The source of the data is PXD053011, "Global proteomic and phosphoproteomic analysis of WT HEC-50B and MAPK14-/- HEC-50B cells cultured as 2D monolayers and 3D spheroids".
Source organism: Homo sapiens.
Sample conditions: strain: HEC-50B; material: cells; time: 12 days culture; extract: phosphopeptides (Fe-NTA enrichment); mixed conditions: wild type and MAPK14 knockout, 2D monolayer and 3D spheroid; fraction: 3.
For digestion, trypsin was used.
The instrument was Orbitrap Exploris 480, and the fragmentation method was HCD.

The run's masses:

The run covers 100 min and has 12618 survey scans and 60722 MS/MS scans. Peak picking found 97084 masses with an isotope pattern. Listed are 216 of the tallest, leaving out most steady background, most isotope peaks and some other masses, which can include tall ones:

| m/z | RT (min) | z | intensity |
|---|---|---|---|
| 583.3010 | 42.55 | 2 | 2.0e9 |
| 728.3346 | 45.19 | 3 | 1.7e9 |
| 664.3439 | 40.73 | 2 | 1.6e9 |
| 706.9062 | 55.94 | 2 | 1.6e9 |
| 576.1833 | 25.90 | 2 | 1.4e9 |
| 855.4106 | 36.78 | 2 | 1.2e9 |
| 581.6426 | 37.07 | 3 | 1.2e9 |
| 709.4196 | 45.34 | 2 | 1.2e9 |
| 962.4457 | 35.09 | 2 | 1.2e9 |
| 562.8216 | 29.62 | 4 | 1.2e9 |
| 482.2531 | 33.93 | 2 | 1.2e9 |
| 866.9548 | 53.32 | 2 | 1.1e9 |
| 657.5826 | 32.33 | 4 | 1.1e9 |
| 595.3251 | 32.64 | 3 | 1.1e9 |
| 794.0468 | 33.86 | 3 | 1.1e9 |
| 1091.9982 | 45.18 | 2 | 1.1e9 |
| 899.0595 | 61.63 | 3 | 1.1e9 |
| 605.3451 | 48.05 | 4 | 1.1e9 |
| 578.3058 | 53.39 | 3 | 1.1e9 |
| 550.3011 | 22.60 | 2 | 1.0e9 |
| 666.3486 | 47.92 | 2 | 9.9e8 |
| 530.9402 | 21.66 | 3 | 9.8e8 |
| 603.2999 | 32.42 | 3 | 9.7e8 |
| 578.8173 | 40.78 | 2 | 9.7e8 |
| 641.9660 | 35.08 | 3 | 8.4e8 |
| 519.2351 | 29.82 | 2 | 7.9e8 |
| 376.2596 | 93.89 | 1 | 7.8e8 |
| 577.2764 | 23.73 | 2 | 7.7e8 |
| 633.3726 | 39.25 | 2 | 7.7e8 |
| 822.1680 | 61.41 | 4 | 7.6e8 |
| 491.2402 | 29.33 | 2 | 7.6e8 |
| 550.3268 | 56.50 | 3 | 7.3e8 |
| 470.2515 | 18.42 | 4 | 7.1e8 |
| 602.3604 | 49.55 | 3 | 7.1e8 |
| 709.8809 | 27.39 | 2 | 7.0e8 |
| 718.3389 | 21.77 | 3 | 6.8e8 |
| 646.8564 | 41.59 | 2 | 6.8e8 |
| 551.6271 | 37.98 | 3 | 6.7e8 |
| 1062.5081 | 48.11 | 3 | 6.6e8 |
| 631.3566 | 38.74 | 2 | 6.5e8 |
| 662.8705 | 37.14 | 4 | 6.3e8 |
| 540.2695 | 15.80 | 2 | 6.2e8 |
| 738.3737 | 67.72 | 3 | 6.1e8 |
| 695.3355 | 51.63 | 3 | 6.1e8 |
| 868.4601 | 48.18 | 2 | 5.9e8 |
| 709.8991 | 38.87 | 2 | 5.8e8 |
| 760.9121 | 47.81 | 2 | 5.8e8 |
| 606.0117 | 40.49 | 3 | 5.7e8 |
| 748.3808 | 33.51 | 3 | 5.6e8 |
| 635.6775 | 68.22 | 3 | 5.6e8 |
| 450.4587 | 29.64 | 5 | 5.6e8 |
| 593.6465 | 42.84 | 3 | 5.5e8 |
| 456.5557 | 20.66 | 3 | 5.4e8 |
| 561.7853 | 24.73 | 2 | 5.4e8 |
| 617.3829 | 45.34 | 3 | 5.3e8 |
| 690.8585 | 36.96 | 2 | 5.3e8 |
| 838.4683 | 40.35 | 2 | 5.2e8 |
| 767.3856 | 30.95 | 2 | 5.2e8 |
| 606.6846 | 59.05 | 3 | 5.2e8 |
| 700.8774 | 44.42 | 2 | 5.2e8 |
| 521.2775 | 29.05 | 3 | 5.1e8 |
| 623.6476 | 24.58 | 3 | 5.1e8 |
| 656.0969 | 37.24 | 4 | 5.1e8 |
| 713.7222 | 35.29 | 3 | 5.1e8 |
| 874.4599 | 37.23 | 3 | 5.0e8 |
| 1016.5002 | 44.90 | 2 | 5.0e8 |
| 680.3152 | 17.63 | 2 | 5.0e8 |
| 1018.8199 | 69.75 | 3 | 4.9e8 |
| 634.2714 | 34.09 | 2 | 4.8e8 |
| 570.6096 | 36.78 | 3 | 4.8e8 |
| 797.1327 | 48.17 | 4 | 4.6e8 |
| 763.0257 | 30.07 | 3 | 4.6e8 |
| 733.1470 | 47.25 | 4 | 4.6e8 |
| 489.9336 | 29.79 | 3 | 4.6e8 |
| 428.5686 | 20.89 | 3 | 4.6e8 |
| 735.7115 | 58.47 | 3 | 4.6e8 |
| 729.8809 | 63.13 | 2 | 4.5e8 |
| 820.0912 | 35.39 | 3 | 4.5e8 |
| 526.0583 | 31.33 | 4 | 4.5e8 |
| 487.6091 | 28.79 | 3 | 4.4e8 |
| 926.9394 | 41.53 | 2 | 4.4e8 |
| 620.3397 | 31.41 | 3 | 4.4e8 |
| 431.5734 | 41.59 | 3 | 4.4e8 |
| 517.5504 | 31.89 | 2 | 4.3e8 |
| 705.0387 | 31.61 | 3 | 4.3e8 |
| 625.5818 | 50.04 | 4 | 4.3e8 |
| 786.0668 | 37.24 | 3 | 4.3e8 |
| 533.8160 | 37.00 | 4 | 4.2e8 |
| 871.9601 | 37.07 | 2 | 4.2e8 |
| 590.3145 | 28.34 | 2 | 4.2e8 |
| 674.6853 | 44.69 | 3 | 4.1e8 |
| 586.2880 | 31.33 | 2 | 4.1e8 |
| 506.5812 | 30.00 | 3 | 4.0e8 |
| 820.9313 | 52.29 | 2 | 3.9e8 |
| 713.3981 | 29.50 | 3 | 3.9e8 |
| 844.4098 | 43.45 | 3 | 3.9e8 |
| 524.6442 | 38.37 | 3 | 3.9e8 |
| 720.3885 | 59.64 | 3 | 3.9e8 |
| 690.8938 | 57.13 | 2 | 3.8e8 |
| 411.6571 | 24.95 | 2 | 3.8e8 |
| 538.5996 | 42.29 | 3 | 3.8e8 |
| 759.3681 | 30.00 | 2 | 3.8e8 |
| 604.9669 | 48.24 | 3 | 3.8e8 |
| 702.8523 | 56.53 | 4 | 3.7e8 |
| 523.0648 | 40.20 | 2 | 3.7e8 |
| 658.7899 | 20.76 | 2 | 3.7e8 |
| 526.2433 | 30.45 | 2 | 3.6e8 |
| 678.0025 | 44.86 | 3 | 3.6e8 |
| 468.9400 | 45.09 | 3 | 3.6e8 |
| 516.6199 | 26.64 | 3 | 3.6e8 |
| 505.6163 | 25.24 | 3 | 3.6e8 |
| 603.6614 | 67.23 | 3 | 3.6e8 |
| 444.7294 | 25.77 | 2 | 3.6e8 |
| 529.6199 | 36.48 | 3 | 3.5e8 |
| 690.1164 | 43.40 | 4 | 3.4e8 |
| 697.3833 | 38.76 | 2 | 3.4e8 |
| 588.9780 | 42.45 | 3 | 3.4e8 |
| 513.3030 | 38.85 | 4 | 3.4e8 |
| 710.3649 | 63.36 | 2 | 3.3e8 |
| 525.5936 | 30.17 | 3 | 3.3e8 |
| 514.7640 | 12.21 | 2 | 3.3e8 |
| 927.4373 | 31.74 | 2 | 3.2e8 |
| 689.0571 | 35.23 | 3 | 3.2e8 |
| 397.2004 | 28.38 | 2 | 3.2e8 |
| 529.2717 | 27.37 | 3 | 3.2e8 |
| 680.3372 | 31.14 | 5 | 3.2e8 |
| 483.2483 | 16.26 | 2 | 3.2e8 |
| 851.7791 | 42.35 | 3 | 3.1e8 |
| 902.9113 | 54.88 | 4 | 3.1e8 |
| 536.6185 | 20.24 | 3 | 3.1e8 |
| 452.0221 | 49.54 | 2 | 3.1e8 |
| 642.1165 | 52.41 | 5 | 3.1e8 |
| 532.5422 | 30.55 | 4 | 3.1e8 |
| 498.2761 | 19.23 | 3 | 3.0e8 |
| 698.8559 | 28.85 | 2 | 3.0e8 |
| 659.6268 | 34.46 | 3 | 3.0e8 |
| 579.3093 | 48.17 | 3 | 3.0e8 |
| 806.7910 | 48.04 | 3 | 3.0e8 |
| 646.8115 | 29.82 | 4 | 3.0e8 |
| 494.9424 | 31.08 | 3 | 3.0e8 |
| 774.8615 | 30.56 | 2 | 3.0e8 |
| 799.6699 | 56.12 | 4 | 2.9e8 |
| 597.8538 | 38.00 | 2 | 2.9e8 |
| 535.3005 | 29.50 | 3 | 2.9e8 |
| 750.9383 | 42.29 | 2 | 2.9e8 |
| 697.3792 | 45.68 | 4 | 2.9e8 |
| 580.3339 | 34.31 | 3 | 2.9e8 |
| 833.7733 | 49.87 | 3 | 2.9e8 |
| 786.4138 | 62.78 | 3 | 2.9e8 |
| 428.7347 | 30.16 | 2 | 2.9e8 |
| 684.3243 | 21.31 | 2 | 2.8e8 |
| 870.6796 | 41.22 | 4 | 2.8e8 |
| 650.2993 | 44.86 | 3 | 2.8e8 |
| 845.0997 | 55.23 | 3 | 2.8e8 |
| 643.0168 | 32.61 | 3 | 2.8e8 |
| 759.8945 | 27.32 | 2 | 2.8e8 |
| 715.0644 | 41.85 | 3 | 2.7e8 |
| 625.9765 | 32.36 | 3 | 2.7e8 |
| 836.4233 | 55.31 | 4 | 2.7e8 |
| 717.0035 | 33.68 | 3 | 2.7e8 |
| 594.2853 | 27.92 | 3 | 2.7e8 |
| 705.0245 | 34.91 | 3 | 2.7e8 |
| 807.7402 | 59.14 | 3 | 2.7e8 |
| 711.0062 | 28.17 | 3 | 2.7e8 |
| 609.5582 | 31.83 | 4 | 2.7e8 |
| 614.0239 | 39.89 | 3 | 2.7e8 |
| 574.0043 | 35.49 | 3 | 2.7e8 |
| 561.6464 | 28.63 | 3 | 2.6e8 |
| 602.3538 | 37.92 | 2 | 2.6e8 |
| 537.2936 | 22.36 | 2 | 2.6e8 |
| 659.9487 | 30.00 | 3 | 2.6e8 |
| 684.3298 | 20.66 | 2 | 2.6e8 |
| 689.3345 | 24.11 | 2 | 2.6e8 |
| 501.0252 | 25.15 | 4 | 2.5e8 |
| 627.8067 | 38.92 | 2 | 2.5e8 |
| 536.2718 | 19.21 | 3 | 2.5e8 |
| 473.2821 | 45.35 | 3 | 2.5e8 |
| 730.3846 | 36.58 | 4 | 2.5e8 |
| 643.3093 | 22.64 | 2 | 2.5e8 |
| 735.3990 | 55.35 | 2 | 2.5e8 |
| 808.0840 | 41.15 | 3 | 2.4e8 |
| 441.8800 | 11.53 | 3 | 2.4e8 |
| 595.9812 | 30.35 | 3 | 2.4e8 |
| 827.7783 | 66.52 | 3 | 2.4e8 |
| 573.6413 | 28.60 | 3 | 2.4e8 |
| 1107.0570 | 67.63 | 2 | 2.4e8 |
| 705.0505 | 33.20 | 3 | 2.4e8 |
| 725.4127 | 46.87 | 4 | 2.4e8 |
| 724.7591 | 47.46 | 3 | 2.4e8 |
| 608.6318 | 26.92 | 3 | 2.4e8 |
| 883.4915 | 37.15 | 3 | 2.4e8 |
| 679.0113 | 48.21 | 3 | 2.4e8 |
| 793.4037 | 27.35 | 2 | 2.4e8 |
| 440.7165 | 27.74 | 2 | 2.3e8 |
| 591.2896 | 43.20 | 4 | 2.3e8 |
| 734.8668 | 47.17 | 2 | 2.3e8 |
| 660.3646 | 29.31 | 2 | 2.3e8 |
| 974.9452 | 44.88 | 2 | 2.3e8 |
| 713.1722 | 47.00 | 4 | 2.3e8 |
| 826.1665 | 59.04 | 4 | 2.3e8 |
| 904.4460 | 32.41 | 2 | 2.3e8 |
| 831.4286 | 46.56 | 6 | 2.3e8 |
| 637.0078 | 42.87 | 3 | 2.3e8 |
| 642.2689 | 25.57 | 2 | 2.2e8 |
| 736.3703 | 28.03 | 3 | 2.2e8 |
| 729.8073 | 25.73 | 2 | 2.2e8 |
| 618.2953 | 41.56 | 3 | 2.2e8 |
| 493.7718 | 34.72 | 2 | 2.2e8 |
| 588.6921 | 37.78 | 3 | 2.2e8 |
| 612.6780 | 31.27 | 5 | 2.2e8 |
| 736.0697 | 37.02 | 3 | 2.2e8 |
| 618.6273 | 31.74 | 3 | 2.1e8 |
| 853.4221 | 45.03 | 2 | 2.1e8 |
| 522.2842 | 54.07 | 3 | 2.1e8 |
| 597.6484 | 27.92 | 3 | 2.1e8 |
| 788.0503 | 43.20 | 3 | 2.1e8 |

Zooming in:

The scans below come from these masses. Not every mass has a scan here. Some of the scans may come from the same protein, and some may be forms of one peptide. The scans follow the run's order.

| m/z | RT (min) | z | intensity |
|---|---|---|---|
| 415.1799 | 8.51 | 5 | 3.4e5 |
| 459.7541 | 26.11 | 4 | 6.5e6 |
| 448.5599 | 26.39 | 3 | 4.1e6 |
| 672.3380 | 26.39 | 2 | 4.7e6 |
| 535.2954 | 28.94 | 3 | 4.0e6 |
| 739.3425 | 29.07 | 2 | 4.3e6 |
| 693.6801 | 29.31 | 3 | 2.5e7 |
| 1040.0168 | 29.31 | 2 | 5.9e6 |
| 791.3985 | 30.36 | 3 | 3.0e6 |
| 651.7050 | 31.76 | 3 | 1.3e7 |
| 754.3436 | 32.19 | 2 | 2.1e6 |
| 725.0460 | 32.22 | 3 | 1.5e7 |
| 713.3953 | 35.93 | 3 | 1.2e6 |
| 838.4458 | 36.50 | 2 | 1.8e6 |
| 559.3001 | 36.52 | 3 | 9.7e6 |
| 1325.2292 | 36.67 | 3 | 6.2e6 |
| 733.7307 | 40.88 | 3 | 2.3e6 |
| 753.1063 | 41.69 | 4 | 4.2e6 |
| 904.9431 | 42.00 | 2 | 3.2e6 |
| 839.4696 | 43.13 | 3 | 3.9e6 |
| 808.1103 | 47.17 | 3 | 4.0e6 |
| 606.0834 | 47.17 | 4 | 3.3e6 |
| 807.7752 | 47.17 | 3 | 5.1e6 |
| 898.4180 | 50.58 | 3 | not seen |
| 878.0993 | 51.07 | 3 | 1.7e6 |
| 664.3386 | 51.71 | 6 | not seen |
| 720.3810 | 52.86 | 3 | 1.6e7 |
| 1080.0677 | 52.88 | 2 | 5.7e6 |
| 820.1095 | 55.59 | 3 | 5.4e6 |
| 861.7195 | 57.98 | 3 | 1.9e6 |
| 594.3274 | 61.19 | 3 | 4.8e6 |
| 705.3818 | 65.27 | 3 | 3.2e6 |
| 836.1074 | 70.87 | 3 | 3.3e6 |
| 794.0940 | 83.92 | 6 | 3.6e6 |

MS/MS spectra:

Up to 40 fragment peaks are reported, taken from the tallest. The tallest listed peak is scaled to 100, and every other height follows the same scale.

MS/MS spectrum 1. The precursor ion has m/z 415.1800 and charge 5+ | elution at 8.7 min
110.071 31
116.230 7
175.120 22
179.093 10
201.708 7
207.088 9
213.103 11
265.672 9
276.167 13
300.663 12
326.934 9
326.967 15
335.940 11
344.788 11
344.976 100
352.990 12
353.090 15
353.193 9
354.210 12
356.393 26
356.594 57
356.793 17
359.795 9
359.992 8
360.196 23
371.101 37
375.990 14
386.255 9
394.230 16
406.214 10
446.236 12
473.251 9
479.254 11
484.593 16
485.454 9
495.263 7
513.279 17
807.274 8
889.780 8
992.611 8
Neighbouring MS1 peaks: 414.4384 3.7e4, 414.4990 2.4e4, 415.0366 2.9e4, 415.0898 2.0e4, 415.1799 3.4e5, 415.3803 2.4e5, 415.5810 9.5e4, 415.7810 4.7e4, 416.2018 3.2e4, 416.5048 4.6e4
Fragment assignments: no assignments
Proposed peptide: unidentified

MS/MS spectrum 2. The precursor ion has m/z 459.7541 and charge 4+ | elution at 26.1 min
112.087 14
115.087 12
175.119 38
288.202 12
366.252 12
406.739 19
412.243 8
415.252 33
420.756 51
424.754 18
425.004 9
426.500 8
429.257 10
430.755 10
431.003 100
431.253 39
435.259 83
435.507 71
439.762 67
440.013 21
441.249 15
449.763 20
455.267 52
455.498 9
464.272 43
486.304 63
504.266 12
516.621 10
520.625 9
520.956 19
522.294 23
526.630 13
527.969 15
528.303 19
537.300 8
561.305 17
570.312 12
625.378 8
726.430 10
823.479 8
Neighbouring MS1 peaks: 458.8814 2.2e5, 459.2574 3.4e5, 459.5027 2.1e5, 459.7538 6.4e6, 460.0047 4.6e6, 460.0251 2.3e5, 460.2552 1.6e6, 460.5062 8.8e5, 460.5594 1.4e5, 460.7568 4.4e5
Fragment assignments:
* 175.119 = y1 +R
* 288.202 = y2 +L
* 486.304 = y4 +PT
* 420.756 = y7++ +PTR
* 415.252 = b4++
* 625.378 = y5-NH3
* 726.430 = y6-NH3
* 823.479 = y7-NH3
* 412.243 = y7-NH3++
* 455.267 = y8-H3PO4++
* 561.305 = y10-H3PO4++
* 406.739 = b4-NH3++
* 449.763 = b5-H3PO4++
* 435.259 = prec-H3PO4++++
* 455.498 = prec-NH3++++
* 112.087 = Imm-R-NH3
* 435.507 = prec-H3PO4++++ 13C
Proposed peptide: [TMTpro]-RRPDS[Phospho]PTRPTLR
Certainty: very strong, 99%
Alternatives: -
From: [F-actin]-monooxygenase MICAL3 (MICAL3, Q7RTP6)

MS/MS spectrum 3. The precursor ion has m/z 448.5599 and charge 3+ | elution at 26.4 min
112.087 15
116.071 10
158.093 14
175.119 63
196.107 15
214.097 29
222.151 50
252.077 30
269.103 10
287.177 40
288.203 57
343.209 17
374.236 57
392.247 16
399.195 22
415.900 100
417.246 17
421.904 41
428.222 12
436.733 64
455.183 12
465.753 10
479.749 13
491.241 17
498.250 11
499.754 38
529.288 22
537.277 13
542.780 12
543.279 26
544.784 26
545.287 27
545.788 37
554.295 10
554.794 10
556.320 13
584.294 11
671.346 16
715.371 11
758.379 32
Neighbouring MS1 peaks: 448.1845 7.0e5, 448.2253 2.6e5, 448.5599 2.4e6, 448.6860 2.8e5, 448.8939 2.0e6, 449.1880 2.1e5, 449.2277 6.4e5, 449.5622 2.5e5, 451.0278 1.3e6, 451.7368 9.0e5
Fragment assignments:
* 175.119 = y1 +R
* 288.203 = y2 +L
* 417.246 = y3 +E
* 287.177 = y4++ +R
* 436.733 = y7++ +PSD
* 158.093 = y1-NH3
* 556.320 = y4-NH3
* 671.346 = y5-NH3
* 758.379 = y6-NH3
* 428.222 = y7-NH3++
* 479.749 = b6-H3PO4++
* 415.900 = prec-H3PO4+++
* 112.087 = Imm-R-NH3
Proposed peptide: [TMTpro]-S[Phospho]PSDRELR
Certainty: strong, 95%
Alternatives: -
From: [F-actin]-monooxygenase MICAL3 (MICAL3, Q7RTP6)

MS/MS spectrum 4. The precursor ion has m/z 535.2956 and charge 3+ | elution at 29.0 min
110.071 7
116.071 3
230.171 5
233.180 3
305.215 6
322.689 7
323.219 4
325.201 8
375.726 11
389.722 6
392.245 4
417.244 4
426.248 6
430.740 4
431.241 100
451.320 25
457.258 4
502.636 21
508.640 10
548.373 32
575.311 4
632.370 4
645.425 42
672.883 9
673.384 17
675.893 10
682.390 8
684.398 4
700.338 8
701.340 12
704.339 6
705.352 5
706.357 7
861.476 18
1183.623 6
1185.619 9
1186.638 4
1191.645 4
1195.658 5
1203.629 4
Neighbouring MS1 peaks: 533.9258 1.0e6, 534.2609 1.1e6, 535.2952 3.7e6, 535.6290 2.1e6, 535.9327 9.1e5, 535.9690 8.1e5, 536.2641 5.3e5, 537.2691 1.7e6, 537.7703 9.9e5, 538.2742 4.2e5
Fragment assignments:
* 451.320 = y1 +K[TMTpro]
* 548.373 = y2 +P
* 645.425 = y3 +P
* 323.219 = y3++
* 392.245 = b1 +[TMTpro]-S
* 325.201 = b3++ +TR
* 389.722 = b4++ +E
* 632.370 = b3-NH3
* 861.476 = b5-H3PO4
* 431.241 = b5-H3PO4++
* 502.636 = prec-H3PO4+++
* 305.215 = tag ion
Proposed peptide: [TMTpro]-STRET[Phospho]PPK[TMTpro]
Certainty: very strong, 99%
Alternatives: -
From: Heterochromatin protein 1-binding protein 3 (HP1BP3, Q5SSJ5)

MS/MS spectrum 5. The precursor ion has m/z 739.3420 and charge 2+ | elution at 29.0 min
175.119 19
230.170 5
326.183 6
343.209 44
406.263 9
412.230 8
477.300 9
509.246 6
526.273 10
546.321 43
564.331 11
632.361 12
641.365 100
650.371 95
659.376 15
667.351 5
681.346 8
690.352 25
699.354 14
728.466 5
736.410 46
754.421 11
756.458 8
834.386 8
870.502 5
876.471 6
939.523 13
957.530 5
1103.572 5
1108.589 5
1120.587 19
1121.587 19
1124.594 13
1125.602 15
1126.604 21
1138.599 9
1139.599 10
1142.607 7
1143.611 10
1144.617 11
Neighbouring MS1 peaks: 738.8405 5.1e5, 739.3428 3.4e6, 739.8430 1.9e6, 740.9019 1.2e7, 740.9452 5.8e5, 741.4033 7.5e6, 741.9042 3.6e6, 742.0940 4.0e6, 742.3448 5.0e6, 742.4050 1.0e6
Fragment assignments:
* 175.119 = y1 +R
* 343.209 = y3 +PA
* 834.386 = y7
* 406.263 = b1 +[TMTpro]-T
* 477.300 = b2 +A
* 326.183 = y3-NH3
* 412.230 = y4-H3PO4
* 526.273 = y5-H3PO4
* 736.410 = y7-H3PO4
* 546.321 = b3-H3PO4
* 756.458 = b5-H3PO4
* 870.502 = b6-H3PO4
* 690.352 = prec-H3PO4++
Proposed peptide: [TMTpro]-TAS[Phospho]PINS[Phospho]PAR
Certainty: very strong, 99%
Alternatives: -
From: Fibronectin type III and SPRY domain-containing protein 1 (FSD1, Q9BTV5)

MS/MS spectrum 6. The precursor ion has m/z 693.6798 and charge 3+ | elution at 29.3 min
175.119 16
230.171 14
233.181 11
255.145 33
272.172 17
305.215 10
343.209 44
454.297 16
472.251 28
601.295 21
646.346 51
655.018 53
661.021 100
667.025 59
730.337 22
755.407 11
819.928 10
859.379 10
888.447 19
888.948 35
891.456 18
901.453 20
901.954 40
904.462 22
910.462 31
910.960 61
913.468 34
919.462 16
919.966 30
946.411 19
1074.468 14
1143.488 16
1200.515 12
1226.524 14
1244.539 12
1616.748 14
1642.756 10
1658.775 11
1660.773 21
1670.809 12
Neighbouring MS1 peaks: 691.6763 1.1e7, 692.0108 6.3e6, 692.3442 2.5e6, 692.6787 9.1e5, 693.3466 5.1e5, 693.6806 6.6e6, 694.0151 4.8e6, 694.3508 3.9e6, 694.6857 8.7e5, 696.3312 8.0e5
Fragment assignments:
* 175.119 = y1 +R
* 272.172 = y2 +P
* 343.209 = y3 +A
* 472.251 = y4 +E
* 601.295 = y5 +E
* 730.337 = y6 +E
* 859.379 = y7 +E
* 946.411 = y8 +S
* 1074.468 = y9 +Q
* 255.145 = y2-NH3
* 1143.488 = y10-H3PO4
* 1244.539 = y11-H3PO4
* 454.297 = b3-H3PO4++
* 755.407 = b8-H3PO4++
* 819.928 = b9-H3PO4++
* 661.021 = prec-H3PO4+++
* 305.215 = tag ion
Proposed peptide: [TMTpro]-K[TMTpro]TS[Phospho]QSEEEEAPR
Certainty: strong, 95%
Alternatives: -
From: [F-actin]-monooxygenase MICAL3 (MICAL3, Q7RTP6)

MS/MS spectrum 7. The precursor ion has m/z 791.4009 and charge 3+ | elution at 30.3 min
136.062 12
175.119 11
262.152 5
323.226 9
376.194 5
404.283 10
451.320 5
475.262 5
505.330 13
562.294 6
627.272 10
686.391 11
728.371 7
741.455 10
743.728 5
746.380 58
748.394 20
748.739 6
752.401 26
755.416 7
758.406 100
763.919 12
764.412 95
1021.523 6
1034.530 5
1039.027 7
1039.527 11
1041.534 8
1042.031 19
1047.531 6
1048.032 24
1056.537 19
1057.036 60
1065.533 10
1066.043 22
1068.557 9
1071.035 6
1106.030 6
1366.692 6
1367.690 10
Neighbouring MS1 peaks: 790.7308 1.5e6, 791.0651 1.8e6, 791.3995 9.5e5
Fragment assignments:
* 175.119 = y1 +R
* 262.152 = y2 +S
* 376.194 = y3 +N
* 475.262 = y4 +V
* 562.294 = y5 +S
* 746.380 = y7 +PS
* 404.283 = b1 +[TMTpro]-V
* 505.330 = b2 +T
* 728.371 = y7-H2O
* 741.455 = b4-NH3
* 763.919 = b12-H3PO4++
Proposed peptide: [TMTpro]-VTPRPQQTSASS[Phospho]PSSVNSR picked at isotope +2
Certainty: moderate, 80%
Alternatives: [TMTpro]-VTPRPQQTSAS[Phospho]SPSSVNSR picked at isotope +2 (very weak, 5%); none of these (very weak, 15%)
From: Microtubule-associated tumor suppressor 1 (MTUS1, Q9ULD2)

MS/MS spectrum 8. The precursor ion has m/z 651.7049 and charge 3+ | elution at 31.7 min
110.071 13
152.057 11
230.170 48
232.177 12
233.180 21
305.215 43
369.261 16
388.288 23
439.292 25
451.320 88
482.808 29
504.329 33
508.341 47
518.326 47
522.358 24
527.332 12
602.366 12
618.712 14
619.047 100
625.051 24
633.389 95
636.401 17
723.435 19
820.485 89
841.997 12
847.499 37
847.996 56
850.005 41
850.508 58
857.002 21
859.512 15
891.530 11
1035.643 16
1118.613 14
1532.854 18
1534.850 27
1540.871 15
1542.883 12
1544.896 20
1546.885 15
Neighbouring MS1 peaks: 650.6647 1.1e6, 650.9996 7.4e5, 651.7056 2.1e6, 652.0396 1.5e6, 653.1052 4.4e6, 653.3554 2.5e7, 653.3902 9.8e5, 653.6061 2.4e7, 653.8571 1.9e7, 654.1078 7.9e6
Fragment assignments:
* 451.320 = y1 +K[TMTpro]
* 508.341 = y2 +G
* 636.401 = y3 +Q
* 723.435 = y4 +S
* 820.485 = y5 +P
* 891.530 = y6 +A
* 369.261 = b1++ +[TMTpro]-K[TMTpro]
* 1118.613 = y9-H3PO4
* 439.292 = b3-H3PO4++
* 482.808 = b4-H3PO4++
* 1035.643 = b5-H3PO4
* 518.326 = b5-H3PO4++
* 619.047 = prec-H3PO4+++
* 305.215 = tag ion
Proposed peptide: [TMTpro]-K[TMTpro]AS[Phospho]SAPSQGK[TMTpro]
Certainty: strong, 90%
Alternatives: [TMTpro]-K[TMTpro]ASS[Phospho]APSQGK[TMTpro] (very weak, 5%)
From: [F-actin]-monooxygenase MICAL3 (MICAL3, Q7RTP6)

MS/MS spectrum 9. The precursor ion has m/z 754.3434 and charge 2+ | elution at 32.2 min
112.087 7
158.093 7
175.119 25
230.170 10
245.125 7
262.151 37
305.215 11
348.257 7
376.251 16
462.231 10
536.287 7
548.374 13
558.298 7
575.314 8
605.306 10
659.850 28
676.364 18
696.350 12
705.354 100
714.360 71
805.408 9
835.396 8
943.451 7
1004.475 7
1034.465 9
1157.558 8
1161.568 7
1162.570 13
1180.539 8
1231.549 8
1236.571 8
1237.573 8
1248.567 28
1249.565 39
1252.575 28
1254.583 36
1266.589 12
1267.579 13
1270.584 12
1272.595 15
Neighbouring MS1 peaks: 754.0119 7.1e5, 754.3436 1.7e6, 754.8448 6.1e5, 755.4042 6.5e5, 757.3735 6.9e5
Fragment assignments:
* 175.119 = y1 +R
* 262.151 = y2 +S
* 462.231 = y4 +AE
* 575.314 = y5 +L
* 676.364 = y6 +T
* 805.408 = y7 +E
* 376.251 = b1 +[TMTpro]-A
* 536.287 = b2 +C[Carbamidomethyl]
* 158.093 = y1-NH3
* 245.125 = y2-NH3
* 1034.465 = y9-H3PO4
* 605.306 = b3-H3PO4
* 835.396 = b5-H3PO4
* 348.257 = a1
* 705.354 = prec-H3PO4++
* 112.087 = Imm-R-NH3
* 305.215 = tag ion
Proposed peptide: [TMTpro]-AC[Carbamidomethyl]S[Phospho]ETLAESR
Certainty: very strong, 99%
Alternatives: -
From: Zinc finger protein 839 (ZNF839, A8K0R7)

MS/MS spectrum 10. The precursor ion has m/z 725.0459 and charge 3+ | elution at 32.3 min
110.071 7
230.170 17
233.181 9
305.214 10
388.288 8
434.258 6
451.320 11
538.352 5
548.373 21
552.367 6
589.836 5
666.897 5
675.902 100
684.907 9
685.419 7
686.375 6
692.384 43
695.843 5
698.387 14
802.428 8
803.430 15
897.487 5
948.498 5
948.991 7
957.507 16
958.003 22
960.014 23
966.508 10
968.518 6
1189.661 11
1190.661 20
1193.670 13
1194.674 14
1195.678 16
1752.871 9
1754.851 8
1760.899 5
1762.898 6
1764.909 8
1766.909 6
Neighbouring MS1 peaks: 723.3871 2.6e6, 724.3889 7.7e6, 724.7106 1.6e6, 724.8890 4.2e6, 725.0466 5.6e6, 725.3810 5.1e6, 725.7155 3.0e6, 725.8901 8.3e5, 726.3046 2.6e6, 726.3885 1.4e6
Fragment assignments:
* 451.320 = y1 +K[TMTpro]
* 552.367 = y2 +T
* 897.487 = y5 +SEE
* 434.258 = b1 +[TMTpro]-E
* 966.508 = y6-H3PO4
* 589.836 = b5-H3PO4++
* 692.384 = prec-H3PO4+++
* 305.214 = tag ion
Proposed peptide: [TMTpro]-EENK[TMTpro]S[Phospho]SEETK[TMTpro]
Certainty: very strong, 98%
Alternatives: -
From: Heterochromatin protein 1-binding protein 3 (HP1BP3, Q5SSJ5)

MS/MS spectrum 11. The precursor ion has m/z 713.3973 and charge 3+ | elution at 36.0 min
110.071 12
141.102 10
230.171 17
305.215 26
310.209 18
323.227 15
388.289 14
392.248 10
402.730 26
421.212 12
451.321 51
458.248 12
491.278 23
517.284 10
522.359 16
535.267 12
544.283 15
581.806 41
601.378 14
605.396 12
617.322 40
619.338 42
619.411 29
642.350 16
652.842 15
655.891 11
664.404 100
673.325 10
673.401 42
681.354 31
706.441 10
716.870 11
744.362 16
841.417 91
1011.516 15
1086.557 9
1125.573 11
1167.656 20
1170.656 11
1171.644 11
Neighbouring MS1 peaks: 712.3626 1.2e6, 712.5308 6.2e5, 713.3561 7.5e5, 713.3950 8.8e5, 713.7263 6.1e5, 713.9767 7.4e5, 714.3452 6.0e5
Fragment assignments:
* 451.321 = y1 +K[TMTpro]
* 458.248 = y5++
* 1086.557 = y7 +NG
* 491.278 = b2 +[TMTpro]-GE
* 535.267 = y7-NH3++
* 305.215 = tag ion
Proposed peptide: [TMTpro]-GEK[TMTpro]ENGTSM[Oxidation]EK[TMTpro]
Certainty: very weak, 30%
Alternatives: none of these (moderate, 70%)
From: Microtubule-associated tumor suppressor 1 (MTUS1, Q9ULD2), if the peptide is right

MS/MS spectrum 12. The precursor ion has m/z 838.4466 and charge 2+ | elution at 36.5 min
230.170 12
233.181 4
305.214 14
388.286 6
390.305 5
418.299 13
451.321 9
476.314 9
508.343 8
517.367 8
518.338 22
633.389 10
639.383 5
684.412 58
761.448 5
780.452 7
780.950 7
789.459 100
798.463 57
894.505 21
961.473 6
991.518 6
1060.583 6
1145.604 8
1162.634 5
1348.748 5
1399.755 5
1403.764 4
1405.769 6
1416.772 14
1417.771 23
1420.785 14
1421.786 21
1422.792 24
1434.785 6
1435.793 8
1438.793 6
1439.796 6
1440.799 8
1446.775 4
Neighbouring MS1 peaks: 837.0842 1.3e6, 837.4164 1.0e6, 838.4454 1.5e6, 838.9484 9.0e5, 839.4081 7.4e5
Fragment assignments:
* 451.321 = y1 +K[TMTpro]
* 508.343 = y2 +G
* 639.383 = y3 +M
* 894.505 = y6 +PSA
* 518.338 = b2 +[TMTpro]-GR
* 1060.583 = y8-H3PO4
* 684.412 = b4-H3PO4
* 789.459 = prec-H3PO4++
* 305.214 = tag ion
Proposed peptide: [TMTpro]-GRPS[Phospho]PSAMGK[TMTpro]
Certainty: very strong, 99%
Alternatives: -
From: La-related protein 4B (LARP4B, Q92615)

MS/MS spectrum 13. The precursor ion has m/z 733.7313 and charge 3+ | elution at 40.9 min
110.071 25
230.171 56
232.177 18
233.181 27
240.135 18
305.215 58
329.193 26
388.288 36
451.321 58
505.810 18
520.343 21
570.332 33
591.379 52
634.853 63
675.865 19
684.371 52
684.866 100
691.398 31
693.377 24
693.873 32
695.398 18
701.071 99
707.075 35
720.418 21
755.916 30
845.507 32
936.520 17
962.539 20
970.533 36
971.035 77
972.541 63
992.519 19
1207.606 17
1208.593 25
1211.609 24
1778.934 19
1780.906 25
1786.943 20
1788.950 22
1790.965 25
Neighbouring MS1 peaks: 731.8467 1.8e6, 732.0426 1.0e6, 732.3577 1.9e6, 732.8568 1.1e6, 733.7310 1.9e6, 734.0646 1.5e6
Fragment assignments:
* 451.321 = y1 +K[TMTpro]
* 505.810 = b4++
* 570.332 = b5++ +E
* 634.853 = b6++ +E
* 691.398 = b7++ +L
* 755.916 = b8++ +E
* 520.343 = y2-H3PO4
* 591.379 = y3-H3PO4
* 720.418 = y4-H3PO4
* 701.071 = prec-H3PO4+++
* 305.215 = tag ion
Proposed peptide: [TMTpro]-GK[TMTpro]SEEELEAS[Phospho]K[TMTpro]
Certainty: very strong, 99%
Alternatives: -
From: [F-actin]-monooxygenase MICAL3 (MICAL3, Q7RTP6)

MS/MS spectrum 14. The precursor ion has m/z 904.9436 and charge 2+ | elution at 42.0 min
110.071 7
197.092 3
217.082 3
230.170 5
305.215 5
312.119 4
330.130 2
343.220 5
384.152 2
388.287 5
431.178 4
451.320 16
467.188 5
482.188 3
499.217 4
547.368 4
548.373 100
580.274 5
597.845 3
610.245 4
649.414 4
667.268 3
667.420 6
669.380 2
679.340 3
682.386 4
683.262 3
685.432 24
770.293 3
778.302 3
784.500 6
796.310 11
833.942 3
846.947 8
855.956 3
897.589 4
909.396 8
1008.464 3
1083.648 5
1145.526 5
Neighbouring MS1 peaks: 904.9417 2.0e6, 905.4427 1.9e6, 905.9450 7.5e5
Fragment assignments:
* 451.320 = y1 +K[TMTpro]
* 548.373 = y2 +P
* 685.432 = y3 +H
* 784.500 = y4 +V
* 897.589 = y5 +L
* 1083.648 = y7 +GE
* 330.130 = b3 +[Acetyl]-ATD
* 431.178 = b4 +T
* 667.420 = y3-H2O
* 597.845 = y8-NH3++
* 197.092 = b2-H2O
* 312.119 = b3-H2O
* 855.956 = prec-H3PO4++
* 217.082 = internal TD
* 110.071 = Imm-H
* 305.215 = tag ion
Proposed peptide: [Acetyl]-ATDTS[Phospho]QGELVHPK[TMTpro]
Certainty: strong, 90%
Alternatives: -
From: Heterochromatin protein 1-binding protein 3 (HP1BP3, Q5SSJ5)

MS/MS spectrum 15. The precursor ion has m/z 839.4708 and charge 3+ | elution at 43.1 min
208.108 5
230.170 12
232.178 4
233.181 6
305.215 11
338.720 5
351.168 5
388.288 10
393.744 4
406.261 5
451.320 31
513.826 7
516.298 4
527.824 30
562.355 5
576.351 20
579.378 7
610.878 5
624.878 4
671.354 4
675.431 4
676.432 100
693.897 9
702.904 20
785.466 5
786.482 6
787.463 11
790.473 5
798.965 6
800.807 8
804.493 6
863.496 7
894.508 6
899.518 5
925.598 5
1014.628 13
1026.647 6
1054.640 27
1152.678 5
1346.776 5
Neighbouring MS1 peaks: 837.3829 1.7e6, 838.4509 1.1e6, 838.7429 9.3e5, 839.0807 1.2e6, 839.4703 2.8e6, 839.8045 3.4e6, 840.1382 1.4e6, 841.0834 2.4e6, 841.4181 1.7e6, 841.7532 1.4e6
Fragment assignments:
* 451.320 = y1 +K[TMTpro]
* 579.378 = y2 +Q
* 676.432 = y3 +P
* 338.720 = y3++
* 804.493 = y4 +Q
* 1014.628 = y6 +PL
* 406.261 = b1 +[TMTpro]-T
* 925.598 = b3 +SK[TMTpro]
* 1054.640 = b4 +E
* 527.824 = b4++
* 576.351 = b5++ +P
* 624.878 = b6++ +P
* 562.355 = y2-NH3
* 786.482 = y4-H2O
* 787.463 = y4-NH3
* 702.904 = b8-H3PO4++
* 1026.647 = a4
* 305.215 = tag ion
Proposed peptide: [TMTpro]-TSK[TMTpro]EPPSS[Phospho]PLQPQK[TMTpro]
Certainty: strong, 90%
Alternatives: [TMTpro]-TSK[TMTpro]EPPS[Phospho]SPLQPQK[TMTpro] (very weak, 10%)
From: La-related protein 4B (LARP4B, Q92615)

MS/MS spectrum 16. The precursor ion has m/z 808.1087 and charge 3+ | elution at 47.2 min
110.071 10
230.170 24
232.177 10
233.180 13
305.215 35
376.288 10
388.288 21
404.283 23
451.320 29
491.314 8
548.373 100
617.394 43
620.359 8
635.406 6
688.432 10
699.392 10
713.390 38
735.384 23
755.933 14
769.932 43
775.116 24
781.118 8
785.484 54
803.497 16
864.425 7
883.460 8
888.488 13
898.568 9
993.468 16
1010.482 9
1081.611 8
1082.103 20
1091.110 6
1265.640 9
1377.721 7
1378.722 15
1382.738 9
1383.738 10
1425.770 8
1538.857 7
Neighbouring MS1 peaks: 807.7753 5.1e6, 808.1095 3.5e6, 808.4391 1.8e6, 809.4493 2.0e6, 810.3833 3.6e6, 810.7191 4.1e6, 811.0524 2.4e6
Fragment assignments:
* 451.320 = y1 +K[TMTpro]
* 548.373 = y2 +P
* 883.460 = y5 +PAS[Phospho]
* 404.283 = b1 +[TMTpro]-V
* 491.314 = b2 +S
* 620.359 = b3 +E
* 735.384 = b4 +D
* 864.425 = b5 +E
* 993.468 = b6 +E
* 1425.770 = b7 +K[TMTpro]
* 713.390 = b7++
* 1538.857 = b8 +L
* 769.932 = b8++
* 617.394 = y3-H3PO4
* 688.432 = y4-H3PO4
* 785.484 = y5-H3PO4
* 898.568 = y6-H3PO4
* 888.488 = b11-H3PO4++
* 376.288 = a1
* 775.116 = prec-H3PO4+++
* 305.215 = tag ion
Proposed peptide: [TMTpro]-VSEDEEK[TMTpro]LPAS[Phospho]PK[TMTpro] picked at isotope +1
Certainty: very strong, 99%
Alternatives: -
From: [F-actin]-monooxygenase MICAL3 (MICAL3, Q7RTP6)

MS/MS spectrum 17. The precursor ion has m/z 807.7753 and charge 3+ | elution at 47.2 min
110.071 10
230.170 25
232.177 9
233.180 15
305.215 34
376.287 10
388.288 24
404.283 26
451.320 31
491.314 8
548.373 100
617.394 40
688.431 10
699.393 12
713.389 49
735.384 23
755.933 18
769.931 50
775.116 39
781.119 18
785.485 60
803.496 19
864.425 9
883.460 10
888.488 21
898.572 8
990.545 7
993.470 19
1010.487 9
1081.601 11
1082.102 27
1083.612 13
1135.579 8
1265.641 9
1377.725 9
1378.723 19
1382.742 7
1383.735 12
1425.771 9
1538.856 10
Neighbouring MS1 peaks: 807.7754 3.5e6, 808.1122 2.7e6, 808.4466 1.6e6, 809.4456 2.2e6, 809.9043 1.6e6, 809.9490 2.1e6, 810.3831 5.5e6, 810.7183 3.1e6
Fragment assignments:
* 451.320 = y1 +K[TMTpro]
* 548.373 = y2 +P
* 883.460 = y5 +PAS[Phospho]
* 404.283 = b1 +[TMTpro]-V
* 491.314 = b2 +S
* 735.384 = b4 +ED
* 864.425 = b5 +E
* 993.470 = b6 +E
* 1425.771 = b7 +K[TMTpro]
* 713.389 = b7++
* 1538.856 = b8 +L
* 769.931 = b8++
* 617.394 = y3-H3PO4
* 688.431 = y4-H3PO4
* 785.485 = y5-H3PO4
* 898.572 = y6-H3PO4
* 888.488 = b11-H3PO4++
* 376.287 = a1
* 775.116 = prec-H3PO4+++
* 305.215 = tag ion
Proposed peptide: [TMTpro]-VSEDEEK[TMTpro]LPAS[Phospho]PK[TMTpro]
Certainty: very strong, 99%
Alternatives: -
From: [F-actin]-monooxygenase MICAL3 (MICAL3, Q7RTP6)

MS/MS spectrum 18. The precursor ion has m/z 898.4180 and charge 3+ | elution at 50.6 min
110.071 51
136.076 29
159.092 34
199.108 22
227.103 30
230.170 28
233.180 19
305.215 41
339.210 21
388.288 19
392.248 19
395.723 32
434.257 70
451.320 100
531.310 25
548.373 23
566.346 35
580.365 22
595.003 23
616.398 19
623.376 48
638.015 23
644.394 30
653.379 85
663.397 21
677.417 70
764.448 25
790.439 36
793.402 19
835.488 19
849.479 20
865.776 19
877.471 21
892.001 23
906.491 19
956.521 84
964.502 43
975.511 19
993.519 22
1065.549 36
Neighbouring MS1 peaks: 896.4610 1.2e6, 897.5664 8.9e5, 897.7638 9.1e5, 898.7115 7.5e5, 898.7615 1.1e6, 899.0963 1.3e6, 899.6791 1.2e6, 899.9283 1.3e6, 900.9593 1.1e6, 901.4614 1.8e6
Fragment assignments:
* 451.320 = y1 +K[TMTpro]
* 566.346 = y2 +D
* 653.379 = y3 +S
* 790.439 = y4 +H
* 395.723 = y4++
* 877.471 = y5 +S
* 964.502 = y6 +S
* 1065.549 = y7 +T
* 392.248 = b1 +[TMTpro]-S
* 793.402 = b6-H3PO4
* 906.491 = b7-H3PO4
* 993.519 = b8-H3PO4
* 110.071 = Imm-H
* 136.076 = Imm-Y
* 159.092 = Imm-W
* 305.215 = tag ion
Proposed peptide: [TMTpro]-SGSTS[Phospho]SLSYSTWTSSHSDK[TMTpro]
Certainty: very weak, 30%
Alternatives: [TMTpro]-SGS[Phospho]TSSLSYSTWTSSHSDK[TMTpro] (very weak, 25%); [TMTpro]-SGST[Phospho]SSLSYSTWTSSHSDK[TMTpro] (very weak, 20%); [TMTpro]-SGSTSS[Phospho]LSYSTWTSSHSDK[TMTpro] (very weak, 15%); none of these (very weak, 10%)
From: Microtubule-associated tumor suppressor 1 (MTUS1, Q9ULD2)

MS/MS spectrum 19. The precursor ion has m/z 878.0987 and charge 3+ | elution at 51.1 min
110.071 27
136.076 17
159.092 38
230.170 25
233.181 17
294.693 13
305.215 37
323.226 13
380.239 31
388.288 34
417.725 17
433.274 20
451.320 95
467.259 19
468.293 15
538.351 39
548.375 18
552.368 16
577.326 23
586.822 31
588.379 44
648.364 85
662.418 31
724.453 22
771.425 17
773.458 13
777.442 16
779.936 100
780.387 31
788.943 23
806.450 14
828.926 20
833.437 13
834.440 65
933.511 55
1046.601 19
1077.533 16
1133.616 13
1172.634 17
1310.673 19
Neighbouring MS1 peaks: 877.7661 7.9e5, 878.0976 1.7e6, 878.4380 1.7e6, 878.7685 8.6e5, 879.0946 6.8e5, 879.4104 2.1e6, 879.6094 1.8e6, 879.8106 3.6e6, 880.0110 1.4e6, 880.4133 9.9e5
Fragment assignments:
* 451.320 = y1 +K[TMTpro]
* 588.379 = y2 +H
* 294.693 = y2++
* 773.458 = y4 +GQ
* 1172.634 = y8
* 586.822 = y8++
* 577.326 = b3 +[TMTpro]-GSQ
* 648.364 = b4 +A
* 834.440 = b5 +W
* 933.511 = b6 +V
* 1046.601 = b7 +L
* 806.450 = a5
* 110.071 = Imm-H
* 159.092 = Imm-W
* 305.215 = tag ion
Proposed peptide: [TMTpro]-GSQAWVLSC[Carbamidomethyl]S[Phospho]PSSQGQHK[TMTpro]
Certainty: strong, 90%
Alternatives: [TMTpro]-GSQAWVLS[Phospho]C[Carbamidomethyl]SPSSQGQHK[TMTpro] (very weak, 5%)
From: E3 ubiquitin-protein ligase RFWD3 (RFWD3, Q6PCD5)

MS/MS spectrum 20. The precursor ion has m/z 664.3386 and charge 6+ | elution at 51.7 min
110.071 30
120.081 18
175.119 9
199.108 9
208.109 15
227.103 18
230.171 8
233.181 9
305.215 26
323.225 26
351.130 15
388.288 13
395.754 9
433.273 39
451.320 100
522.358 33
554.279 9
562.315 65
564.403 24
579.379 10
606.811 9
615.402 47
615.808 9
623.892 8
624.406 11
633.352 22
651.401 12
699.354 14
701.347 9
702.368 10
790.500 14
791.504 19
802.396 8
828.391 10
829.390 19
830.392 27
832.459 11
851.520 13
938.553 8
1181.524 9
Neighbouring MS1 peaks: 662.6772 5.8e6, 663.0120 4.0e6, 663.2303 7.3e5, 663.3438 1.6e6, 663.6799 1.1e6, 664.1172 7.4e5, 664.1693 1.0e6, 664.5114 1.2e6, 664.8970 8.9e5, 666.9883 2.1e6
Fragment assignments: no assignments
Proposed peptide: no peptide assigned

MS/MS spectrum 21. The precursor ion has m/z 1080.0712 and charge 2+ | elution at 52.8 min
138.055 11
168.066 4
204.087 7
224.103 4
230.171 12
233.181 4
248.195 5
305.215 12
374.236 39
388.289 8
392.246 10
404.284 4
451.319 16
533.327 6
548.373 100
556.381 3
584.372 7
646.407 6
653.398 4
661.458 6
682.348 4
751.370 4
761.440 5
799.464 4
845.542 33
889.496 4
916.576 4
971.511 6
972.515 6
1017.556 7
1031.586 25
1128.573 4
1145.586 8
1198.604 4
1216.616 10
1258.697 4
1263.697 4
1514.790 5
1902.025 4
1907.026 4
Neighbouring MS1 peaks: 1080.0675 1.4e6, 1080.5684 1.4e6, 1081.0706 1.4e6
Fragment assignments:
* 451.319 = y1 +K[TMTpro]
* 548.373 = y2 +P
* 661.458 = y3 +L
* 845.542 = y5 +PS
* 916.576 = y6 +A
* 682.348 = b3 +[TMTpro]-S[Phospho]PL
* 584.372 = b3-H3PO4
* 751.370 = b4-H2O
* 799.464 = b5-H3PO4
* 971.511 = b7-H3PO4
* 1145.586 = b9-H3PO4
* 1216.616 = b10-H3PO4
* 305.215 = tag ion
* 972.515 = b7-H3PO4 13C
Proposed peptide: [TMTpro]-S[Phospho]PLSQGDSSAPSLPK[TMTpro]
Certainty: very strong, 99%
Alternatives: -
From: CREB-binding protein (CREBBP, Q92793)

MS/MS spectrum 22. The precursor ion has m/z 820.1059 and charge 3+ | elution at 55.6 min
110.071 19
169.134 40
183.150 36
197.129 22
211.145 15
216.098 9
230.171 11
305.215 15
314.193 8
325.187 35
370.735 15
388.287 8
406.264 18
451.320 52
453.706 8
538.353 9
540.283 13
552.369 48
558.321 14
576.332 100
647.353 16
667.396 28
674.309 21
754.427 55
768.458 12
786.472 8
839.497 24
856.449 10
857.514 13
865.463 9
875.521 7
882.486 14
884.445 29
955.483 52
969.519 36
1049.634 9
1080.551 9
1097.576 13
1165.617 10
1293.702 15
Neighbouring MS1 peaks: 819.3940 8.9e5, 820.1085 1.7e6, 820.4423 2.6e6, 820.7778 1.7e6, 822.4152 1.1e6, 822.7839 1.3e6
Fragment assignments:
* 451.320 = y1 +K[TMTpro]
* 552.369 = y2 +T
* 667.396 = y3 +D
* 754.427 = y4 +S
* 882.486 = y5 +Q
* 969.519 = y6 +S
* 1097.576 = y7 +Q
* 1293.702 = y9 +PV
* 647.353 = y9++
* 406.264 = b1 +[TMTpro]-T
* 674.309 = b3 +ST[Phospho]
* 884.445 = b5 +PL
* 955.483 = b6 +A
* 1165.617 = b8 +PL
* 865.463 = y5-NH3
* 1080.551 = y7-NH3
* 540.283 = y7-H2O++
* 576.332 = b3-H3PO4
* 786.472 = b5-H3PO4
* 857.514 = b6-H3PO4
* 856.449 = a5
* 169.134 = internal PV-CO
* 183.150 = internal PL-CO
* 197.129 = internal PV
* 211.145 = internal PL
* 216.098 = internal QS
* 325.187 = internal PVQ
* 305.215 = tag ion
Proposed peptide: [TMTpro]-TST[Phospho]PLAPLPVQSQSDTK[TMTpro]
Certainty: weak, 60%
Alternatives: [TMTpro]-TS[Phospho]TPLAPLPVQSQSDTK[TMTpro] (weak, 40%)
From: [F-actin]-monooxygenase MICAL3 (MICAL3, Q7RTP6)

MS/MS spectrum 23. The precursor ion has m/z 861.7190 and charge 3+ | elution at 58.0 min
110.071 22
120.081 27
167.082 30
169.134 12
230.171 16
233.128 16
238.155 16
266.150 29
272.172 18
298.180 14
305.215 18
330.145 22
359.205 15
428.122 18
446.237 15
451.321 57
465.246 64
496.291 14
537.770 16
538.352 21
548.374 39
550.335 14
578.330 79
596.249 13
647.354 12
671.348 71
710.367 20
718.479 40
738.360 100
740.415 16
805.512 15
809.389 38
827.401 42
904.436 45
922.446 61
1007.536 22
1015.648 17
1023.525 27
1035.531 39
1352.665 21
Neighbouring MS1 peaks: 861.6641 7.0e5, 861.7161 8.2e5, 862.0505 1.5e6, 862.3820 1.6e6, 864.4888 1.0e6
Fragment assignments:
* 272.172 = y2 +PR
* 359.205 = y3 +S
* 446.237 = y4 +S
* 671.348 = y6 +PQ
* 465.246 = b1 +[TMTpro]-C[Carbamidomethyl]
* 578.330 = b2 +I
* 738.360 = b3 +C[Carbamidomethyl]
* 922.446 = b5 +PS
* 1035.531 = b6 +L
* 827.401 = y8-H3PO4
* 1023.525 = y10-H3PO4
* 904.436 = b5-H2O
* 550.335 = a2
* 710.367 = a3
* 1007.536 = a6
* 428.122 = internal PYS[Phospho]
* 305.215 = tag ion
Proposed peptide: [TMTpro]-C[Carbamidomethyl]IC[Carbamidomethyl]PSLPYS[Phospho]PVSS[Phospho]PQSSPR
Certainty: moderate, 80%
Alternatives: [TMTpro]-C[Carbamidomethyl]IC[Carbamidomethyl]PSLPYS[Phospho]PVS[Phospho]SPQSSPR (very weak, 10%); [TMTpro]-C[Carbamidomethyl]IC[Carbamidomethyl]PSLPY[Phospho]SPVSS[Phospho]PQSSPR (very weak, 5%)
From: Calcium/calmodulin-dependent protein kinase kinase 2 (CAMKK2, Q96RR4)

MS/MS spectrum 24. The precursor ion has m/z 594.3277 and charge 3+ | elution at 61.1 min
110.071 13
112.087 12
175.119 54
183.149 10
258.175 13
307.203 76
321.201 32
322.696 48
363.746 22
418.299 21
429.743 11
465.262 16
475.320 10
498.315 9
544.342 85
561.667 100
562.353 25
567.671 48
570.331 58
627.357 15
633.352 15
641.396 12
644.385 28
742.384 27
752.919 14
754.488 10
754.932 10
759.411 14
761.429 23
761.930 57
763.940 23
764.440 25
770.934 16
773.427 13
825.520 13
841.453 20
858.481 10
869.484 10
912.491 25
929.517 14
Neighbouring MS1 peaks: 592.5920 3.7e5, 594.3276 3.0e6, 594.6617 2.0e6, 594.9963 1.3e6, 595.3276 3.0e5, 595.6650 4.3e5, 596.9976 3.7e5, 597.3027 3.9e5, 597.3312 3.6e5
Fragment assignments:
* 175.119 = y1 +R
* 258.175 = y4++ +ALR
* 644.385 = y5 +E
* 322.696 = y5++
* 759.411 = y6 +D
* 858.481 = y7 +V
* 429.743 = y7++
* 929.517 = y8 +A
* 465.262 = y8++
* 570.331 = y10++ +PL
* 418.299 = b1 +[TMTpro]-L
* 475.320 = b2 +G
* 498.315 = y4-NH3
* 627.357 = y5-NH3
* 742.384 = y6-NH3
* 841.453 = y7-NH3
* 912.491 = y8-NH3
* 633.352 = y12-H3PO4++
* 544.342 = b3-H3PO4
* 641.396 = b4-H3PO4
* 825.520 = b6-H3PO4
* 561.667 = prec-H3PO4+++
* 112.087 = Imm-R-NH3
Proposed peptide: [TMTpro]-LGS[Phospho]PLAVDEALRR
Certainty: very strong, 99%
Alternatives: -
From: [F-actin]-monooxygenase MICAL3 (MICAL3, Q7RTP6)

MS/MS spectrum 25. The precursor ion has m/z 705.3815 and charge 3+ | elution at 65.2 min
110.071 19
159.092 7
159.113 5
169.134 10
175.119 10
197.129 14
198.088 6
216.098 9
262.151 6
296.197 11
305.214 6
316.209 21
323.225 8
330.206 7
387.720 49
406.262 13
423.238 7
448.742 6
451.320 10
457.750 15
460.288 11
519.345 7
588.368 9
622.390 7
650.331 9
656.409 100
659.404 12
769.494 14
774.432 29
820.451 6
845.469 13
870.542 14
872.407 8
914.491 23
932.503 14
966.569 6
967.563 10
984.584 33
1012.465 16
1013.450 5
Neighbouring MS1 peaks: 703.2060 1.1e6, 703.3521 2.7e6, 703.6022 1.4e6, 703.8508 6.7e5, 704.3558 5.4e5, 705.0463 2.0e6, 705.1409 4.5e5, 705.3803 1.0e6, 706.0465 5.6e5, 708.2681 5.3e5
Fragment assignments:
* 175.119 = y1 +R
* 262.151 = y2 +S
* 460.288 = y4 +VV
* 656.409 = y6 +PV
* 769.494 = y7 +L
* 870.542 = y8 +T
* 984.584 = y9 +N
* 406.262 = b1 +[TMTpro]-T
* 519.345 = b2 +L
* 872.407 = b5 +S[Phospho]AD
* 966.569 = y9-H2O
* 967.563 = y9-NH3
* 588.368 = b3-H3PO4
* 659.404 = b4-H3PO4
* 774.432 = b5-H3PO4
* 845.469 = b6-H3PO4
* 932.503 = b7-H3PO4
* 1012.465 = b7-H2O
* 169.134 = internal PV-CO
* 197.129 = internal PV
* 198.088 = internal NT-H2O
* 216.098 = internal NT
* 296.197 = internal PVV
* 305.214 = tag ion
Proposed peptide: [TMTpro]-TLS[Phospho]ADASVNTLPVVVSR picked at isotope +1
Certainty: very strong, 99%
Alternatives: -
From: La-related protein 4B (LARP4B, Q92615)

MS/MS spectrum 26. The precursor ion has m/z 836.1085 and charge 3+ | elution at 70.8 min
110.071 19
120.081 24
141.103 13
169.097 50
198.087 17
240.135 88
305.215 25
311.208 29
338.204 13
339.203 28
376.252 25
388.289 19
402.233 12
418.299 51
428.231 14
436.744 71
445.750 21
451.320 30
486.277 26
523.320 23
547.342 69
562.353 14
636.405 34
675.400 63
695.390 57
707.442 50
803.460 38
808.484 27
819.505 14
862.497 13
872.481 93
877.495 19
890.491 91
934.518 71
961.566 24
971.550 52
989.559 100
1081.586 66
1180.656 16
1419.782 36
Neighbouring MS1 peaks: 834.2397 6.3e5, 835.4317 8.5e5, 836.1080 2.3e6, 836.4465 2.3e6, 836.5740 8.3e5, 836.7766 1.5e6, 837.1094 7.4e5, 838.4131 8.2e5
Fragment assignments:
* 695.390 = y3 +K[TMTpro]ED
* 418.299 = b1 +[TMTpro]-L
* 547.342 = b2 +E
* 675.400 = b3 +Q
* 803.460 = b4 +Q
* 890.491 = b5 +S
* 989.559 = b6 +V
* 877.495 = y5-H3PO4
* 934.518 = y6-H3PO4
* 1081.586 = y7-H3PO4
* 1180.656 = y8-H3PO4
* 1419.782 = y11-H3PO4
* 872.481 = b5-H2O
* 971.550 = b6-H2O
* 862.497 = a5
* 961.566 = a6
* 141.103 = internal PA-CO
* 169.097 = internal PA
* 240.135 = internal PAA
* 339.203 = internal VPAA
* 562.353 = internal K[TMTpro]E
* 120.081 = Imm-F
* 305.215 = tag ion
Proposed peptide: [TMTpro]-LEQQSVPAAVFGS[Phospho]LK[TMTpro]ED
Certainty: very strong, 99%
Alternatives: -
From: Pre-mRNA-splicing factor SYF1 (XAB2, Q9HCS7)

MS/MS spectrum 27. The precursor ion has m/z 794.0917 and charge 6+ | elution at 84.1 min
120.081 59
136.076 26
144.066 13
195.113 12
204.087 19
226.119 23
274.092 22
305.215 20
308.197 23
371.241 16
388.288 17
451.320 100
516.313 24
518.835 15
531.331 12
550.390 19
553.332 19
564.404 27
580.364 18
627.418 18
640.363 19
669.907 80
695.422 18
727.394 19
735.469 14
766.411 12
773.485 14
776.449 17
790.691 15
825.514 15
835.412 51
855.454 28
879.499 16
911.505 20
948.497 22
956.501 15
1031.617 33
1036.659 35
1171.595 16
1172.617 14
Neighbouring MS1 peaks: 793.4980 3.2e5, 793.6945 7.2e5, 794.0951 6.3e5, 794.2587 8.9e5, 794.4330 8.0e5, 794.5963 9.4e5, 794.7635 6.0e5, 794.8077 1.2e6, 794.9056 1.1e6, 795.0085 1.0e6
Fragment assignments:
* 451.320 = y1 +K[TMTpro]
* 564.404 = y2 +L
* 735.469 = y4 +GN
* 1031.617 = y8
* 516.313 = y8++
* 669.907 = y11++ +PPL
* 553.332 = b2 +[TMTpro]-FT
* 640.363 = b3 +S
* 727.394 = b4 +S
* 855.454 = b5 +Q
* 956.501 = b6 +T
* 1171.595 = b8 +QS
* 195.113 = internal PP
* 226.119 = internal PGA
* 308.197 = internal PPL
* 627.418 = internal PPK[TMTpro]
* 825.514 = internal PTPPK[TMTpro]
* 120.081 = Imm-F
* 305.215 = tag ion
Proposed peptide: [TMTpro]-FTSSQTQSPTPPK[TMTpro]PPS[Phospho]PSFELGLSSFPPLPGAAGNLK[TMTpro]
Certainty: weak, 40%
Alternatives: [TMTpro]-FTSSQTQSPT[Phospho]PPK[TMTpro]PPSPSFELGLSSFPPLPGAAGNLK[TMTpro] (very weak, 20%); [TMTpro]-FTSSQTQSPTPPK[TMTpro]PPSPS[Phospho]FELGLSSFPPLPGAAGNLK[TMTpro] (very weak, 10%); [TMTpro]-FTSSQTQSPTPPK[TMTpro]PPSPSFELGLS[Phospho]SFPPLPGAAGNLK[TMTpro] (very weak, 10%); none of these (very weak, 20%)
From: La-related protein 4B (LARP4B, Q92615), if the peptide is right

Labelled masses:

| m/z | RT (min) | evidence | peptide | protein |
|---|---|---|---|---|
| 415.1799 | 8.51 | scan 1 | unassigned | - |
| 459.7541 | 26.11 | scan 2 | [TMTpro]-RRPDS[Phospho]PTRPTLR | MICAL3 |
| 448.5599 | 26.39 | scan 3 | [TMTpro]-S[Phospho]PSDRELR | MICAL3 |
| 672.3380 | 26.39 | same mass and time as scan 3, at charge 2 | [TMTpro]-S[Phospho]PSDRELR | MICAL3 |
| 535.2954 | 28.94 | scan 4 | [TMTpro]-STRET[Phospho]PPK[TMTpro] | HP1BP3 |
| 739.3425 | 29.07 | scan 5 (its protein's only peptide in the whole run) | [TMTpro]-TAS[Phospho]PINS[Phospho]PAR | FSD1 (rests on one peptide) |
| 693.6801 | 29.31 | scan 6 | [TMTpro]-K[TMTpro]TS[Phospho]QSEEEEAPR | MICAL3 |
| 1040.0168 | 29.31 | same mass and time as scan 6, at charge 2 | [TMTpro]-K[TMTpro]TS[Phospho]QSEEEEAPR | MICAL3 |
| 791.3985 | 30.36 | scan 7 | [TMTpro]-VTPRPQQTSASS[Phospho]PSSVNSR picked at isotope +2 (site uncertain) | MTUS1 |
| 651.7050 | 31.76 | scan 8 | [TMTpro]-K[TMTpro]AS[Phospho]SAPSQGK[TMTpro] (site uncertain) | MICAL3 |
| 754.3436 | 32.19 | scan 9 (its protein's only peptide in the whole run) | [TMTpro]-AC[Carbamidomethyl]S[Phospho]ETLAESR | ZNF839 (rests on one peptide) |
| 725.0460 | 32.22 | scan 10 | [TMTpro]-EENK[TMTpro]S[Phospho]SEETK[TMTpro] | HP1BP3 |
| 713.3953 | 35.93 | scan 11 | [TMTpro]-GEK[TMTpro]ENGTSM[Oxidation]EK[TMTpro] (only a guess) | MTUS1, if the peptide is right |
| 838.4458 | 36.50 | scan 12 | [TMTpro]-GRPS[Phospho]PSAMGK[TMTpro] | LARP4B |
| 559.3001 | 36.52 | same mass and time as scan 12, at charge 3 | [TMTpro]-GRPS[Phospho]PSAMGK[TMTpro] | LARP4B |
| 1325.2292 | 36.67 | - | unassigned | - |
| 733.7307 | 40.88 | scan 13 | [TMTpro]-GK[TMTpro]SEEELEAS[Phospho]K[TMTpro] | MICAL3 |
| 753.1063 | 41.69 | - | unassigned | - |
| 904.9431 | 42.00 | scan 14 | [Acetyl]-ATDTS[Phospho]QGELVHPK[TMTpro] | HP1BP3 |
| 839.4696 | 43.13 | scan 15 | [TMTpro]-TSK[TMTpro]EPPSS[Phospho]PLQPQK[TMTpro] (site uncertain) | LARP4B |
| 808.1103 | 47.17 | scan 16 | [TMTpro]-VSEDEEK[TMTpro]LPAS[Phospho]PK[TMTpro] picked at isotope +1 | MICAL3 |
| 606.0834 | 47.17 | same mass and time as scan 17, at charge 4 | [TMTpro]-VSEDEEK[TMTpro]LPAS[Phospho]PK[TMTpro] | MICAL3 |
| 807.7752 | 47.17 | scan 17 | [TMTpro]-VSEDEEK[TMTpro]LPAS[Phospho]PK[TMTpro] | MICAL3 |
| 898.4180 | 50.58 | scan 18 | [TMTpro]-SGSTS[Phospho]SLSYSTWTSSHSDK[TMTpro] (site uncertain) | MTUS1 |
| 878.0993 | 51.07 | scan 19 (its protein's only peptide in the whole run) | [TMTpro]-GSQAWVLSC[Carbamidomethyl]S[Phospho]PSSQGQHK[TMTpro] (site uncertain) | RFWD3 (rests on one peptide) |
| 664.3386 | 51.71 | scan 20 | unassigned | - |
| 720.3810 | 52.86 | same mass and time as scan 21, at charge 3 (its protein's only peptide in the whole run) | [TMTpro]-S[Phospho]PLSQGDSSAPSLPK[TMTpro] | CREBBP (rests on one peptide) |
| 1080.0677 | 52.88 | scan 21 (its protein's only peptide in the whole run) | [TMTpro]-S[Phospho]PLSQGDSSAPSLPK[TMTpro] | CREBBP (rests on one peptide) |
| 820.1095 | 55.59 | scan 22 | [TMTpro]-TST[Phospho]PLAPLPVQSQSDTK[TMTpro] (site uncertain) | MICAL3 |
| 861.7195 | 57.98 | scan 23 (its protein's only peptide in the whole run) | [TMTpro]-C[Carbamidomethyl]IC[Carbamidomethyl]PSLPYS[Phospho]PVSS[Phospho]PQSSPR (site uncertain) | CAMKK2 (rests on one peptide) |
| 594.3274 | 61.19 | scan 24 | [TMTpro]-LGS[Phospho]PLAVDEALRR | MICAL3 |
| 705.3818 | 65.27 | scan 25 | [TMTpro]-TLS[Phospho]ADASVNTLPVVVSR picked at isotope +1 | LARP4B |
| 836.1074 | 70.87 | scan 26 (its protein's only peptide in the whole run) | [TMTpro]-LEQQSVPAAVFGS[Phospho]LK[TMTpro]ED | XAB2 (rests on one peptide) |
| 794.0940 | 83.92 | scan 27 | [TMTpro]-FTSSQTQSPTPPK[TMTpro]PPS[Phospho]PSFELGLSSFPPLPGAAGNLK[TMTpro] (only a guess) | LARP4B, if the peptide is right |

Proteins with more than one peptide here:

- Scans 2, 3, 6, 8, 13, 16, 17, 22 and 24: 8 peptides of [F-actin]-monooxygenase MICAL3 (MICAL3, Q7RTP6). These scans cover residues 683-694, 975-985, 1133-1145, 1289-1305, 1308-1320, 1406-1413, 1634-1643 and 1645-1656 of its 2002 residues.
- Scans 4, 10 and 14: 3 peptides of Heterochromatin protein 1-binding protein 3 (HP1BP3, Q5SSJ5). These scans cover residues 2-14, 47-54 and 106-115 of its 553 residues.
- Scans 7 and 18: 2 peptides of Microtubule-associated tumor suppressor 1 (MTUS1, Q9ULD2). These scans cover residues 197-215 and 530-548 of its 1270 residues. Scan 11 may belong here too.
- Scans 12, 15 and 25: 3 peptides of La-related protein 4B (LARP4B, Q92615). These scans cover residues 566-582, 657-670 and 715-724 of its 738 residues. Scan 27 may belong here too.